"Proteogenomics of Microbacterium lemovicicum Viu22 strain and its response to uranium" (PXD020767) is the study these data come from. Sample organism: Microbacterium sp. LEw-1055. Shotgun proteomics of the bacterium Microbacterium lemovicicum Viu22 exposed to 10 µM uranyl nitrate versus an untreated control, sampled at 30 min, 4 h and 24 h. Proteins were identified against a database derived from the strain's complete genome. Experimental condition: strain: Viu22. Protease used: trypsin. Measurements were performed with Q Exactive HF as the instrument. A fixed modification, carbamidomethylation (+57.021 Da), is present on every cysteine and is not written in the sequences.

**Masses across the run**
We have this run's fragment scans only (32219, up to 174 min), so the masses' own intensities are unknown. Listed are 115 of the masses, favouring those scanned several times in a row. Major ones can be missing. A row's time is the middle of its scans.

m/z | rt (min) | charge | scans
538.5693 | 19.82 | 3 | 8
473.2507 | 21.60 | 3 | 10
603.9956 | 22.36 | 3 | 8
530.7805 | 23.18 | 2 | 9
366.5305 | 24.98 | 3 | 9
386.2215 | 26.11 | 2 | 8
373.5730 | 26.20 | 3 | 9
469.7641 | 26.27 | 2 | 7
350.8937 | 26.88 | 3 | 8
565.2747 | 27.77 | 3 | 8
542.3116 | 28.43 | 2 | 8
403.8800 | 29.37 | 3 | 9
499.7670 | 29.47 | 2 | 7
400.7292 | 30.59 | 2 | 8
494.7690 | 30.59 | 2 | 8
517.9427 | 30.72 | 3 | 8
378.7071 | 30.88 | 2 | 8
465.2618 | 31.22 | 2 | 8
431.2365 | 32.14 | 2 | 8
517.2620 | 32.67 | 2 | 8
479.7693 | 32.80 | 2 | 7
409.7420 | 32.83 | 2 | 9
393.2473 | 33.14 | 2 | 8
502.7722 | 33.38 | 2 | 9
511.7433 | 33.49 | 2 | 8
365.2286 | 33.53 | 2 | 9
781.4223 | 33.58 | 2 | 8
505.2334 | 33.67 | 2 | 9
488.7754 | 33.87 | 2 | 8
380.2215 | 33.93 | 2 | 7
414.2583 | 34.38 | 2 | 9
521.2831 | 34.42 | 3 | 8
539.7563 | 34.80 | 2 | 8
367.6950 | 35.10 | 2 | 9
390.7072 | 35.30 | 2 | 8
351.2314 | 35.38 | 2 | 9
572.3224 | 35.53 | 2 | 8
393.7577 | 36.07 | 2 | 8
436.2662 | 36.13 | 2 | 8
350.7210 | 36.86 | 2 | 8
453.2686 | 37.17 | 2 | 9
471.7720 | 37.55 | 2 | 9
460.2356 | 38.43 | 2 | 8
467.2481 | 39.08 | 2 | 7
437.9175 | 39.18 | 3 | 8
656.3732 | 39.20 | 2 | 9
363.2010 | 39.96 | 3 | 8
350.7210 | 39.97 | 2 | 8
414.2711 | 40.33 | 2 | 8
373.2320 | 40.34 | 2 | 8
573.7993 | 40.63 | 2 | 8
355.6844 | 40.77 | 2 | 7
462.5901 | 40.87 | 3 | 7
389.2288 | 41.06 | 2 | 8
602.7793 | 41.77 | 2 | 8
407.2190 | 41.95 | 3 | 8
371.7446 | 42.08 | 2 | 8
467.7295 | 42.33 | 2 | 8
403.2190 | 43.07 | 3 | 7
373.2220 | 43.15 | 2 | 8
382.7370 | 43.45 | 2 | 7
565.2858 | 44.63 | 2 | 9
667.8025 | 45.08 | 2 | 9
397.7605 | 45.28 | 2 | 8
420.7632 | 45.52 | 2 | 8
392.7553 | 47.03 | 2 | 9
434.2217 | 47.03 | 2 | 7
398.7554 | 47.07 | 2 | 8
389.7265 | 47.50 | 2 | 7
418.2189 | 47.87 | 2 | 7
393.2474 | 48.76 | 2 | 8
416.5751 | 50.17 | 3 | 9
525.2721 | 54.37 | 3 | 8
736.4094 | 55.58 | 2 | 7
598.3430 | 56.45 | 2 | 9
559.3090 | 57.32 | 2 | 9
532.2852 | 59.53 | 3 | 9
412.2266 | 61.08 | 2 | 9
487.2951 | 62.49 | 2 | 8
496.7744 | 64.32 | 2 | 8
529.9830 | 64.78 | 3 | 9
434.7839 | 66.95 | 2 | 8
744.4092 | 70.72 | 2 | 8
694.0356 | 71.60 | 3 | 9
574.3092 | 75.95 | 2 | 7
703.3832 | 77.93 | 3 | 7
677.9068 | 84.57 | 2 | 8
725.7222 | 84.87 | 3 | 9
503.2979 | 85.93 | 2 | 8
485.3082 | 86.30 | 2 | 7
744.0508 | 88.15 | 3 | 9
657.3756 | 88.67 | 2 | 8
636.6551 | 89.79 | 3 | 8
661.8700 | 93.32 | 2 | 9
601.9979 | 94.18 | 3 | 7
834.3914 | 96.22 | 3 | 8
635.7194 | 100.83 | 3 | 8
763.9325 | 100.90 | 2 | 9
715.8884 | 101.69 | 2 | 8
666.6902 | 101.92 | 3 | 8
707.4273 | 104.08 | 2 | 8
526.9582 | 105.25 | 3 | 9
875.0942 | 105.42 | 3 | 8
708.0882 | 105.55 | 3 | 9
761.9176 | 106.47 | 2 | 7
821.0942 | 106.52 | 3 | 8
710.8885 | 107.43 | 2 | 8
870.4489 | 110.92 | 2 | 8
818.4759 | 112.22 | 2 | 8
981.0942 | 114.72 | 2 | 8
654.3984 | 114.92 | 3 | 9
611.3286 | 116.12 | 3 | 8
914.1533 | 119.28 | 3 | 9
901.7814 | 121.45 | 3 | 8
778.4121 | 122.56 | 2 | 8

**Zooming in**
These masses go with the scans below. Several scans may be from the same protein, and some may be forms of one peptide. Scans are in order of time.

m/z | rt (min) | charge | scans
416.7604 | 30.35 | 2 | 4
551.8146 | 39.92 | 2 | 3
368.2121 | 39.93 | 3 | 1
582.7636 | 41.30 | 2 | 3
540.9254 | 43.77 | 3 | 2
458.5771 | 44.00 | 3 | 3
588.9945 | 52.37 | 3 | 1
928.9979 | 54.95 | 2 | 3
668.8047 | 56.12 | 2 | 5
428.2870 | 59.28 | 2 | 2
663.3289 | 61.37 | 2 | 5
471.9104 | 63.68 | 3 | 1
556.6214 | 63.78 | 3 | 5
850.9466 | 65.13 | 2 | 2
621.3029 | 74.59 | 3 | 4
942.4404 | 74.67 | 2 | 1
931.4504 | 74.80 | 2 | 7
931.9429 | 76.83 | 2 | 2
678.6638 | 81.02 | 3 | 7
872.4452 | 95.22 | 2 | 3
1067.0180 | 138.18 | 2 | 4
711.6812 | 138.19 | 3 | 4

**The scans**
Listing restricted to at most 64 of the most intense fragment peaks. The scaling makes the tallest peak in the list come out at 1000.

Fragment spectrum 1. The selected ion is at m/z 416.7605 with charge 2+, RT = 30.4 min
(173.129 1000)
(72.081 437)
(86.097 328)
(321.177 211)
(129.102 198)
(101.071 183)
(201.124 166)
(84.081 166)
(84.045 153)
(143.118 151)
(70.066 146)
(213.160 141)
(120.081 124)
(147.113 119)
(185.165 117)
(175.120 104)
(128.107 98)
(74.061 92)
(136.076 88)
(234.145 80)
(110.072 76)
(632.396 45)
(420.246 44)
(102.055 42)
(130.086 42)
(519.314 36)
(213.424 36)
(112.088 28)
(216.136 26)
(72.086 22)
Peak labels: imm(V) (72.08), a1 (74.06), imm(K-NH3) (84.08), imm(L/I) (86.10), y1-H2O (129.10), y1-NH3 (130.09), y1 (147.11), a2 (173.13), internal-VL-CO (185.17), b2 (201.12), internal-VL (213.16), y2-H2O (216.14), y2 (234.15), y3 (321.18), y4 (420.25), y5 (519.31), y6 (632.40)
Putative IDs:
1. TVLVVSSK [secure]

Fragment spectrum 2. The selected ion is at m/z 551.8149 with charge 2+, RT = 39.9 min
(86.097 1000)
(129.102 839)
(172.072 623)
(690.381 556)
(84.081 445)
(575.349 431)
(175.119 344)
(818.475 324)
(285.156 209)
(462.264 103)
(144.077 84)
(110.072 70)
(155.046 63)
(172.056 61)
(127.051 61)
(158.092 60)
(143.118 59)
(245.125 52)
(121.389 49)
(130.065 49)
Peak labels: imm(K-NH3) (84.08), imm(L/I) (86.10), a2 (144.08), b2-NH3 (155.05), y1-NH3 (158.09), b2 (172.07), y1 (175.12), y2-NH3 (245.13), b3 (285.16), y4 (462.26), y5 (575.35), y6 (690.38), y7 (818.48)
Putative IDs:
1. NGLKDLSISR [secure]

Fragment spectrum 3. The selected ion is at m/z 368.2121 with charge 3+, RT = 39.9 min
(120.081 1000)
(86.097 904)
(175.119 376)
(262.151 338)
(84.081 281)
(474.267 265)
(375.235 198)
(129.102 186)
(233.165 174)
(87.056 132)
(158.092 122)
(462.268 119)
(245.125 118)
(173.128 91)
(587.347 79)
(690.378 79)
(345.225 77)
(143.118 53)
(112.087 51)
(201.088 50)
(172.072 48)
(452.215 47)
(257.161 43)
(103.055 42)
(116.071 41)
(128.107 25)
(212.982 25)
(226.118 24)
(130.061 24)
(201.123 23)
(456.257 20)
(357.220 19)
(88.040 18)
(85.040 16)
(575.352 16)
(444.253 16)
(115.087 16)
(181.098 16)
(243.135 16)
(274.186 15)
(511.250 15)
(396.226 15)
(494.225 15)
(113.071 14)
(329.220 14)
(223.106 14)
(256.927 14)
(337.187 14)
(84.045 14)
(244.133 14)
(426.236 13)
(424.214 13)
Same neutral mass as scan 2, at another charge and at about the same time. Shared peaks include that scan's b2, y1, y4, y5 and y6.
Peak labels: imm(K-NH3) (84.08), imm(L/I) (86.10), a1 (87.06), imm(D) (88.04), imm(R-NH3) (112.09), y1-NH3 (158.09), b2 (172.07), internal-LS-CO (173.13), y1 (175.12), internal-LS (201.12), y2-NH3 (245.13), a3 (257.16), y2 (262.15), y3 (375.24), b4-NH3 (396.23), y4-H2O (444.25), y4 (462.27), b5-NH3 (511.25), y5 (575.35), y6 (690.38)
Putative IDs:
1. NGLKDLSISR [secure]

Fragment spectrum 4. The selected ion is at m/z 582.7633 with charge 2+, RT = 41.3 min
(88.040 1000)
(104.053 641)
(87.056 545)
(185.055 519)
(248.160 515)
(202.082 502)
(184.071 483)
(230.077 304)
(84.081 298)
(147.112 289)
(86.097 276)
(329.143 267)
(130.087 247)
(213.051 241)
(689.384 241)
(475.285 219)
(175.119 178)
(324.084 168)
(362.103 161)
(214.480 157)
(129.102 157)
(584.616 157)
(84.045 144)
Peak labels: imm(K-NH3) (84.08), imm(L/I) (86.10), a1 (87.06), imm(D) (88.04), imm(M) (104.05), y1-H2O (129.10), y1-NH3 (130.09), y1 (147.11), a2 (202.08), b2-NH3 (213.05), b2 (230.08), y2 (248.16), internal-DVN (329.14), internal-DDM (362.10), y4 (475.29), y6 (689.38)
Putative IDs:
1. NDDMDVNITK [secure]

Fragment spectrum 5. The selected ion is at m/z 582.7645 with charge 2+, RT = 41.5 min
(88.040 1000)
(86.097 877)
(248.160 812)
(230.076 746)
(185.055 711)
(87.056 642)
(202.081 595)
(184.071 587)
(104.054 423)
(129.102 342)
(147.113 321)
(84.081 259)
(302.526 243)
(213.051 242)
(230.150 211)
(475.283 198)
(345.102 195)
Same precursor as scan 4 and at about the same time. Shared peaks include that scan's b2, y1, y2 and y4.
Peak labels: imm(K-NH3) (84.08), imm(L/I) (86.10), a1 (87.06), imm(D) (88.04), imm(M) (104.05), y1-H2O (129.10), y1 (147.11), a2 (202.08), b2-NH3 (213.05), b2 (230.08), y2-H2O (230.15), y2 (248.16), b3 (345.10), y4 (475.28)
Putative IDs:
1. NDDMDVNITK [secure]

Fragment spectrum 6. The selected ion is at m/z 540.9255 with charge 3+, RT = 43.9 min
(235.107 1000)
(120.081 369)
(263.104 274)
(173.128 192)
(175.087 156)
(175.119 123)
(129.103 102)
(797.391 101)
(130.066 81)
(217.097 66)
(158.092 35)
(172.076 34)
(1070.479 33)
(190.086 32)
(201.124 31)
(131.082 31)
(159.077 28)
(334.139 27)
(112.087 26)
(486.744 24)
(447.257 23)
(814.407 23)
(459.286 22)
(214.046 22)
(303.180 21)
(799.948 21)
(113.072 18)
Peak labels: imm(R-NH3) (112.09), imm(F) (120.08), internal-AS-CO (131.08), y1-NH3 (158.09), internal-AS (159.08), internal-SI-CO (173.13), y1 (175.12), internal-SI (201.12), a2 (235.11), b2 (263.10), y2 (303.18), b3 (334.14), y3 (459.29), y8(2+) (486.74), y6-NH3 (797.39), y6 (814.41), y9-NH3 (1070.48)
Putative IDs:
1. DFASIDSAPEERQR [secure]

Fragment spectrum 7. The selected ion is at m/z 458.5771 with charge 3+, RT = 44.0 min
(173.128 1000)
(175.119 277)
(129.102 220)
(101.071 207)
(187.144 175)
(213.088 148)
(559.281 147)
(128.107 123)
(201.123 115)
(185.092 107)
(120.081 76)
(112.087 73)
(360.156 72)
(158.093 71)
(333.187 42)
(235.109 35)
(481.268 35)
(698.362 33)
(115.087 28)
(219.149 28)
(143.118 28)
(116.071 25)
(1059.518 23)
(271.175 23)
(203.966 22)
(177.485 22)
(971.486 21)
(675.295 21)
Peak labels: imm(R-NH3) (112.09), imm(F) (120.08), y1-NH3 (158.09), a2 (173.13), y1 (175.12), internal-PD-CO (185.09), b2 (201.12), internal-PD (213.09), y3 (333.19), internal-PDF (360.16), y8(2+) (481.27), y5 (559.28), y6-NH3 (698.36), y9-NH3 (1059.52)
Putative IDs:
1. TVPDFVRPESAR [probable]

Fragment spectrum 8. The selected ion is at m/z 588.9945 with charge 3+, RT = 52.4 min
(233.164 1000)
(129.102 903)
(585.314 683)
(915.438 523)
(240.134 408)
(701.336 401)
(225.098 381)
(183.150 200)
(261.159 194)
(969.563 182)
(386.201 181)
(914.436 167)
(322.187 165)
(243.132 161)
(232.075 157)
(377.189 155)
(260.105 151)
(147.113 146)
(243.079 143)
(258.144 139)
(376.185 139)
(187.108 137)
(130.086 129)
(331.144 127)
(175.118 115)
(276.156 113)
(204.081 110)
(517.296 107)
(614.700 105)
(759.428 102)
Peak labels: y1-H2O (129.10), y1-NH3 (130.09), y1 (147.11), y2-H2O (258.14), b2 (260.11), y2 (276.16), b3 (331.14), y3-H2O (386.20), y4 (517.30), y6 (759.43), y8 (969.56)
Putative IDs:
1. VCAIHSKPLELLQEK [secure]

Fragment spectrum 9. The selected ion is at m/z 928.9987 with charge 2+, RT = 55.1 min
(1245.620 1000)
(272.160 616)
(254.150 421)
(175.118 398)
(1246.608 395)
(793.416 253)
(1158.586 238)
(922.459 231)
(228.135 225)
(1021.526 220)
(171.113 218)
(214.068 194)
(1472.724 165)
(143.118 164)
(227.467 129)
Peak labels: a2 (143.12), b2 (171.11), y1 (175.12), internal-IN (228.14), b3-H2O (254.15), b3 (272.16), y6 (793.42), y7 (922.46), y8 (1021.53), y9 (1158.59), y10 (1245.62)
Putative IDs:
1. GITINISHVEYETPKR [secure]

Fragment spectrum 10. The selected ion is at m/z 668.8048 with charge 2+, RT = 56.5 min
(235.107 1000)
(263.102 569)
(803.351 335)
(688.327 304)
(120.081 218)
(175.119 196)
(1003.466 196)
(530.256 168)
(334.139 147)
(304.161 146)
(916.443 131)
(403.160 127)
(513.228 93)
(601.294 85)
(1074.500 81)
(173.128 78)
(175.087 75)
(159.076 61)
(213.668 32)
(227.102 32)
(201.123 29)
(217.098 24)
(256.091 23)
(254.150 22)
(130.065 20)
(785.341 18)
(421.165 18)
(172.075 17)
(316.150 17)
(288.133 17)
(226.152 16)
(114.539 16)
Compared with scan 6, this peptide measures about 284.16 Da lighter. Recurring here: that scan's b2, b3 and y1. Moved by the same mass: scan 6's y6 to 530.26 (y4 here).
Peak labels: imm(F) (120.08), internal-AS (159.08), internal-SI-CO (173.13), y1 (175.12), internal-SI (201.12), internal-PE (227.10), a2 (235.11), b2 (263.10), y2 (304.16), internal-SID (316.15), b3 (334.14), b4-H2O (403.16), y4-NH3 (513.23), y4 (530.26), y5 (601.29), y6 (688.33), y7-H2O (785.34), y7 (803.35), y8 (916.44), y9 (1003.47), y10 (1074.50)
Putative IDs:
1. DFASIDSAPEER [secure]

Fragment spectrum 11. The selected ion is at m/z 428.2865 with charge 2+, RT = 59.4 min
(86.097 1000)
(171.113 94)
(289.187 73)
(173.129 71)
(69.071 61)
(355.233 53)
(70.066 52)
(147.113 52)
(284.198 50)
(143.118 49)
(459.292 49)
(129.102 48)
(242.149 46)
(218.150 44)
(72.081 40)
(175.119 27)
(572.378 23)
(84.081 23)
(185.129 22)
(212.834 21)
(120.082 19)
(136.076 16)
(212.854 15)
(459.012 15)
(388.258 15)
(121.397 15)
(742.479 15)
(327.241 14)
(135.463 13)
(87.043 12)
Peak labels: imm(V) (72.08), imm(K-NH3) (84.08), imm(L/I) (86.10), y1-H2O (129.10), a2 (143.12), y1 (147.11), b2 (171.11), internal-LA (185.13), y2 (218.15), internal-AVA (242.15), b3 (284.20), y3 (289.19), internal-GILA (355.23), y4 (388.26), y5 (459.29), y6 (572.38), y8 (742.48)
Putative IDs:
1. IGILAVAAK [secure]

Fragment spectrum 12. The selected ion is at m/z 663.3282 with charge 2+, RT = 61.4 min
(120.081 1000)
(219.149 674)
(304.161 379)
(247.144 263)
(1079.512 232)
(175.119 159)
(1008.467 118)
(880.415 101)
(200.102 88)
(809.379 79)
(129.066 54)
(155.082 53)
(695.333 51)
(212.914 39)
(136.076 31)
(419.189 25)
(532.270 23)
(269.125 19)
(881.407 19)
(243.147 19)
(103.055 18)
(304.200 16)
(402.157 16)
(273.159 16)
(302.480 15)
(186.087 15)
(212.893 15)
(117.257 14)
Peak labels: imm(F) (120.08), internal-AG (129.07), imm(Y) (136.08), y1 (175.12), internal-AN (186.09), internal-AGA (200.10), a2 (219.15), b2 (247.14), y2 (304.16), y3 (419.19), y4 (532.27), y5 (695.33), y6 (809.38), y7 (880.42), y9 (1008.47), y10 (1079.51)
Putative IDs:
1. FVAGAANYLDER [secure]

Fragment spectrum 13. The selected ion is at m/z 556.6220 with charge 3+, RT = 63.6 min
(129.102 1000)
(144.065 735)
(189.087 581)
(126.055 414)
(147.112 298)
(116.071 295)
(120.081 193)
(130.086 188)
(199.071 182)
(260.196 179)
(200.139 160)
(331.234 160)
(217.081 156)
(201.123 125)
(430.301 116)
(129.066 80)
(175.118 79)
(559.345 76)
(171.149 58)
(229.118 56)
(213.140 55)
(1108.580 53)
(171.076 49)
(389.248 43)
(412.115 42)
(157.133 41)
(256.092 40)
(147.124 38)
Peak labels: imm(F) (120.08), y1-H2O (129.10), y1-NH3 (130.09), y1 (147.11), a2 (189.09), b2-H2O (199.07), internal-AK (200.14), internal-TV (201.12), b2 (217.08), internal-VE (229.12), b3-H2O (256.09), y2 (260.20), y3 (331.23), y4 (430.30), y5 (559.35), y10 (1108.58)
Putative IDs:
1. DTGSAKFDSTVEVALK [probable]

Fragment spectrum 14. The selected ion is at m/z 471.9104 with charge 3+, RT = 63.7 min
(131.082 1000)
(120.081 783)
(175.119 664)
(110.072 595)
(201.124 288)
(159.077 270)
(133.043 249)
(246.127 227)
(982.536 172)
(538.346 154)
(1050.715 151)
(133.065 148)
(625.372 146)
Peak labels: imm(H) (110.07), a2 (131.08), imm(C(cam)) (133.04), b2 (159.08), y1 (175.12), y4 (538.35), y5 (625.37), y8 (982.54)
Putative IDs:
1. SACLDLESHLIR [probable]

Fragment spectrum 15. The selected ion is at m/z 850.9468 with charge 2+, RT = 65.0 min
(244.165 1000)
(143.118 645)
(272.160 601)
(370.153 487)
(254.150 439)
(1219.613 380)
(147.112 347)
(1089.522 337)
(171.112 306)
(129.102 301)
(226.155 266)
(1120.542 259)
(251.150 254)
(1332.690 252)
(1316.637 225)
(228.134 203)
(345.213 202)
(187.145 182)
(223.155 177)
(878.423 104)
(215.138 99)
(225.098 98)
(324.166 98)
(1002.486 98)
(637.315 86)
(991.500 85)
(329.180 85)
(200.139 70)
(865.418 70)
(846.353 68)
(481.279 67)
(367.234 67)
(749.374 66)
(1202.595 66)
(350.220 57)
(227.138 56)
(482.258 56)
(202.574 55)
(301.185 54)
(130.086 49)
Against scan 9, the neutral mass is about 156.10 Da lighter. Shared peaks include scan 9's b2 and b3. Moved by the same mass: that scan's y6 to 637.32 (y5 here), y8 to 865.42 (y7 here), y9 to 1002.49 (y8 here), y10 to 1089.52 (y9 here).
Peak labels: y1-H2O (129.10), y1-NH3 (130.09), a2 (143.12), y1 (147.11), b2 (171.11), internal-IT-CO (187.15), internal-IN-CO (200.14), internal-IT (215.14), internal-SH (225.10), y2-H2O (226.16), y2-NH3 (227.14), internal-IN (228.13), y2 (244.17), b3-H2O (254.15), b3 (272.16), internal-SHV (324.17), internal-TIN (329.18), y3 (345.21), b4-H2O (367.23), b5-H2O (481.28), b5-NH3 (482.26), y5 (637.32), y7 (865.42), y8 (1002.49), y9 (1089.52), y10 (1202.60), y11 (1316.64)
Putative IDs:
1. GITINISHVEYETPK [secure]

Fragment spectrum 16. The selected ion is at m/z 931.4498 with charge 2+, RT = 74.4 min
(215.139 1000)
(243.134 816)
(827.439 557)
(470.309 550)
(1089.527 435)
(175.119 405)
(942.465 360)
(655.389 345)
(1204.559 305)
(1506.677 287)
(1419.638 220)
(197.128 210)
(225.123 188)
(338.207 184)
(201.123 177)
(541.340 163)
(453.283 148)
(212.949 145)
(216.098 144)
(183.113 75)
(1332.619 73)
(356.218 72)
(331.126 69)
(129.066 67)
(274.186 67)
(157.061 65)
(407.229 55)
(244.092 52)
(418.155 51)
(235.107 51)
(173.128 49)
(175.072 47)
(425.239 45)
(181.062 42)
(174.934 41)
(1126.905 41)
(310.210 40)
Peak labels: internal-SS-H2O (157.06), internal-LS-CO (173.13), internal-SS (175.07), y1 (175.12), internal-LS-H2O (183.11), internal-PV (197.13), internal-LS (201.12), a2 (215.14), internal-SQ (216.10), b2-H2O (225.12), b2 (243.13), internal-QD (244.09), y2 (274.19), internal-SQD (331.13), b3-H2O (338.21), b3 (356.22), internal-SSQD (418.16), b4-H2O (425.24), y4-NH3 (453.28), y4 (470.31), y5 (541.34), y6 (655.39), y8 (827.44), y9 (942.47), y10 (1089.53), y11 (1204.56), y12 (1332.62), y13 (1419.64), y14 (1506.68)
Putative IDs:
1. ELLSSQDFDGDNAPVVR [secure]

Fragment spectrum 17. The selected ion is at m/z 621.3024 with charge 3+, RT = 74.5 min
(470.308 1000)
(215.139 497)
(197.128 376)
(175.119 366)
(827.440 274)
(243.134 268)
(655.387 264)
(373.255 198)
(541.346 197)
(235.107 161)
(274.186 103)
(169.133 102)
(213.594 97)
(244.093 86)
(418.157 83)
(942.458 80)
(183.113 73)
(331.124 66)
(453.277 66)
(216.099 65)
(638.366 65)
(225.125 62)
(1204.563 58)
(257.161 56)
The same neutral mass as scan 16, in a different charge state and at about the same time. Shared peaks include that scan's y1, y2, y4, y5, y6, y8, y9 and y11.
Peak labels: internal-PV-CO (169.13), y1 (175.12), internal-PV (197.13), a2 (215.14), internal-SQ (216.10), b2-H2O (225.13), b2 (243.13), internal-QD (244.09), y2-NH3 (257.16), y2 (274.19), internal-SQD (331.12), y3 (373.26), internal-SSQD (418.16), y4-NH3 (453.28), y4 (470.31), y5 (541.35), y6-NH3 (638.37), y6 (655.39), y8 (827.44), y9 (942.46), y11 (1204.56)
Putative IDs:
1. ELLSSQDFDGDNAPVVR [secure]

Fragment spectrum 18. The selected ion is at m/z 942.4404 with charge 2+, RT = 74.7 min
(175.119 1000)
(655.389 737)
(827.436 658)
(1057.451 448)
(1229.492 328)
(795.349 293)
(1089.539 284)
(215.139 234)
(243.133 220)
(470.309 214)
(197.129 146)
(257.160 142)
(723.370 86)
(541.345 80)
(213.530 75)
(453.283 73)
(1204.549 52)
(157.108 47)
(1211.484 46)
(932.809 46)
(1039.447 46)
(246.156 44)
Peak labels: y1-H2O (157.11), y1 (175.12), internal-PV (197.13), y2-NH3 (257.16), y4-NH3 (453.28), y4 (470.31), y5 (541.35), y6 (655.39), b7 (795.35), y8 (827.44), b9 (1057.45), y10 (1089.54), y11 (1204.55), b11-H2O (1211.48), b11 (1229.49)
Putative IDs:
1. ELLSSQDFDGDNAPVVR plus a sodium ion in place of a proton (+21.982 Da), site not determined [uncertain]

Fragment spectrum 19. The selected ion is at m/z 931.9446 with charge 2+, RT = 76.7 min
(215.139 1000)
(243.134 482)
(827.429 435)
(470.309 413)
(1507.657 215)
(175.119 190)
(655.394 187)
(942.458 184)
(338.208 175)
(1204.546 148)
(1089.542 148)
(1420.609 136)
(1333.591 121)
Relative to scan 17, this peptide measures about 0.99 Da heavier. Shared peaks include that scan's b2, y1, y4, y6, y8, y9 and y11.
Peak labels: y1 (175.12), a2 (215.14), b2 (243.13), b3-H2O (338.21), y4 (470.31), y6 (655.39), y8 (827.43), y9 (942.46), y10 (1089.54), y11 (1204.55), y12 (1333.59), y13 (1420.61), y14 (1507.66)
Putative IDs:
1. ELLSSQ(deam)DFDGDNAPVVR [secure]

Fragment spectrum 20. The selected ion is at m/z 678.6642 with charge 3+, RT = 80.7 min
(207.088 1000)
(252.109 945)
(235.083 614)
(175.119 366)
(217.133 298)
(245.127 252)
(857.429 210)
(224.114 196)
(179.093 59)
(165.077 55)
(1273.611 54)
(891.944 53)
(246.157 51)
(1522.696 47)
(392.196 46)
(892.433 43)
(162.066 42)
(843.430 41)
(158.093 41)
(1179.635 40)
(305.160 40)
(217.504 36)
Peak labels: y1-NH3 (158.09), y1 (175.12), internal-PF-CO (217.13), a2 (224.11), b2-NH3 (235.08), internal-PF (245.13), b2 (252.11), y2-NH3 (305.16), internal-PFF (392.20), y6 (857.43), y13(2+) (891.94), y9-NH3 (1273.61)
Putative IDs:
1. HNPFFTNYRPQFYFR [probable]

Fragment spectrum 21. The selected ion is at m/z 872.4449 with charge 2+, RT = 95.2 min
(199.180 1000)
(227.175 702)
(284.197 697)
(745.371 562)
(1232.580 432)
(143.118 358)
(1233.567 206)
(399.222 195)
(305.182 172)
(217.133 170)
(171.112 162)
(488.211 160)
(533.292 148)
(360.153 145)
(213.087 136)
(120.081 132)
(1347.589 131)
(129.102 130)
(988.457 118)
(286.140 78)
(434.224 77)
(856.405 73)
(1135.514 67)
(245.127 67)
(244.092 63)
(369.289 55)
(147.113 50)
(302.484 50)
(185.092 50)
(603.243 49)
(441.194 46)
Peak labels: imm(F) (120.08), y1-H2O (129.10), internal-LG-CO (143.12), y1 (147.11), internal-LG (171.11), internal-DP-CO (185.09), a2 (199.18), internal-DP (213.09), internal-PF-CO (217.13), b2 (227.18), internal-DQ (244.09), internal-PF (245.13), b3 (284.20), internal-GID (286.14), y3 (305.18), internal-DPF (360.15), internal-LGID (399.22), y4 (434.22), internal-PDVE (441.19), internal-PFDQ (488.21), y5 (533.29), y7 (745.37), y8-NH3 (856.41), y9 (988.46), y11 (1232.58)
Putative IDs:
1. ILGIDPFDQPDVESAK [favoured]
2. LLGIDPFDQPDVESAK [outside chance]
Leucine and isoleucine cannot be told apart here.

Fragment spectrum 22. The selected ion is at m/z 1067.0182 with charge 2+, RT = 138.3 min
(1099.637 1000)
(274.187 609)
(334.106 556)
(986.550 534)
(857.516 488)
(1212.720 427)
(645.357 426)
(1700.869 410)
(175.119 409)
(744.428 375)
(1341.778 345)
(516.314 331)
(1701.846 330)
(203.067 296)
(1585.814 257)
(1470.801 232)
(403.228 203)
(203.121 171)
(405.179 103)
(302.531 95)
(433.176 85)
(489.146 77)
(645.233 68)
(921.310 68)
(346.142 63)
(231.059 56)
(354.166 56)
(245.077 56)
Peak labels: y1 (175.12), b2 (203.07), internal-DD (231.06), internal-DE (245.08), y2 (274.19), b3 (334.11), internal-DMV (346.14), y3 (403.23), a4 (405.18), b4 (433.18), internal-DDEE (489.15), y4 (516.31), y5 (645.36), y6 (744.43), y7 (857.52), b8 (921.31), y8 (986.55), y9 (1099.64), y10 (1212.72), y11 (1341.78), y12 (1470.80), y13 (1585.81), y14 (1700.87)
Putative IDs:
1. SDMVDDEEILELVELEVR [secure]

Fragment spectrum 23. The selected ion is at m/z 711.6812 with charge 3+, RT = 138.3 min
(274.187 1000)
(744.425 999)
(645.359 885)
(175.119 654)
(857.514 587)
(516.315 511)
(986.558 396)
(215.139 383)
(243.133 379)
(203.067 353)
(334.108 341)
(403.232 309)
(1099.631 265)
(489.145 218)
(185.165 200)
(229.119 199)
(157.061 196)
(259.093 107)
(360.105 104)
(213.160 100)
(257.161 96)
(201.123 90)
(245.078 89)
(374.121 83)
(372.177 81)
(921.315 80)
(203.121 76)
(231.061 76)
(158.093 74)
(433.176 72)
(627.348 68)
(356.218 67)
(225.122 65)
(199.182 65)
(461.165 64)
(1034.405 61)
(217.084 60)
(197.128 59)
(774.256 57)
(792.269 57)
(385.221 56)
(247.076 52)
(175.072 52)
The same neutral mass as scan 22, in a different charge state and at about the same time. Recurring here: that scan's y2, y3, y4, y5, y6, y7, y8 and y9.
Peak labels: y1-NH3 (158.09), a2 (175.07), y1 (175.12), internal-LV-CO (185.17), internal-VE-CO (201.12), b2 (203.07), internal-LV (213.16), internal-EI-CO (215.14), internal-DE-CO (217.08), internal-EI-H2O (225.12), internal-VE (229.12), internal-DD (231.06), internal-EI (243.13), internal-DE (245.08), internal-DM (247.08), y2-NH3 (257.16), internal-EE (259.09), y2 (274.19), b3 (334.11), internal-EIL (356.22), internal-DDE (360.11), internal-EEI (372.18), internal-DEE (374.12), y3-H2O (385.22), y3 (403.23), b4 (433.18), internal-DDEE (489.15), y4 (516.32), y5-H2O (627.35), y5 (645.36), y6 (744.43), b7-H2O (774.26), b7 (792.27), y7 (857.51), b8 (921.32), y8 (986.56), b9 (1034.41), y9 (1099.63)
Putative IDs:
1. SDMVDDEEILELVELEVR [secure]

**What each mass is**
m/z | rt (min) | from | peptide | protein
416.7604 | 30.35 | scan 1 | TVLVVSSK | Glucose-6-phosphate isomerase (A0A4Y3QQL3)
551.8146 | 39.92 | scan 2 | NGLKDLSISR | metG
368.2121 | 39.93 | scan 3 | NGLKDLSISR | metG
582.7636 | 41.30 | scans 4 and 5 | NDDMDVNITK | -
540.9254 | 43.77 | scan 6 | DFASIDSAPEERQR | tuf
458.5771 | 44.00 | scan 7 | TVPDFVRPESAR | metG
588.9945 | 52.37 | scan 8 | VCAIHSKPLELLQEK | metG
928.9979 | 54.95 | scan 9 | GITINISHVEYETPKR | tuf
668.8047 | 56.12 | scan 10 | DFASIDSAPEER | tuf
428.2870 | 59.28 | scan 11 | IGILAVAAK | -
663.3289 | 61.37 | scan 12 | FVAGAANYLDER | -
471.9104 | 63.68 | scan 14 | SACLDLESHLIR | -
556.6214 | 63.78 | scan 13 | DTGSAKFDSTVEVALK | -
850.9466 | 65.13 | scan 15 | GITINISHVEYETPK | tuf
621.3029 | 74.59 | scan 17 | ELLSSQDFDGDNAPVVR | tuf
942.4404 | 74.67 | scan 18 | ELLSSQDFDGDNAPVVR and a sodium ion in place of a proton (+21.982 Da), position not fixed by the fragments (only a guess) | tuf, if the peptide is right
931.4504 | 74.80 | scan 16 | ELLSSQDFDGDNAPVVR | tuf
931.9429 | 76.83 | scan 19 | ELLSSQ(deam)DFDGDNAPVVR | tuf
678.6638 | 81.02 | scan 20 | HNPFFTNYRPQFYFR | tuf
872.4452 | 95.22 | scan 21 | ILGIDPFDQPDVESAK (I or L uncertain) | Glucose-6-phosphate isomerase (A0A4Y3QQL3)
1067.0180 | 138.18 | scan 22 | SDMVDDEEILELVELEVR | tuf
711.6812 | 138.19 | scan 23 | SDMVDDEEILELVELEVR | tuf

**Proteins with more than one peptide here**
- Scans 1 and 21: 2 peptides of Glucose-6-phosphate isomerase (pgi_2, A0A4Y3QQL3, Microbacterium testaceum). These scans cover residues 132-139 and 354-369 of its 541 residues.
- Scans 2, 3, 7 and 8: 3 peptides of Methionine--tRNA ligase (metG, A0A147EYG1, Microbacterium testaceum). These scans cover residues 154-168, 187-198 and 207-216 of its 524 residues.
- Scans 6, 9, 10, 15, 16, 17, 19, 20, 22 and 23: 7 peptides of Elongation factor Tu (tuf, A0A147F023, Microbacterium testaceum). These scans cover residues 49-78, 141-175 and 323-337 of its 397 residues. Scan 18 may belong here too.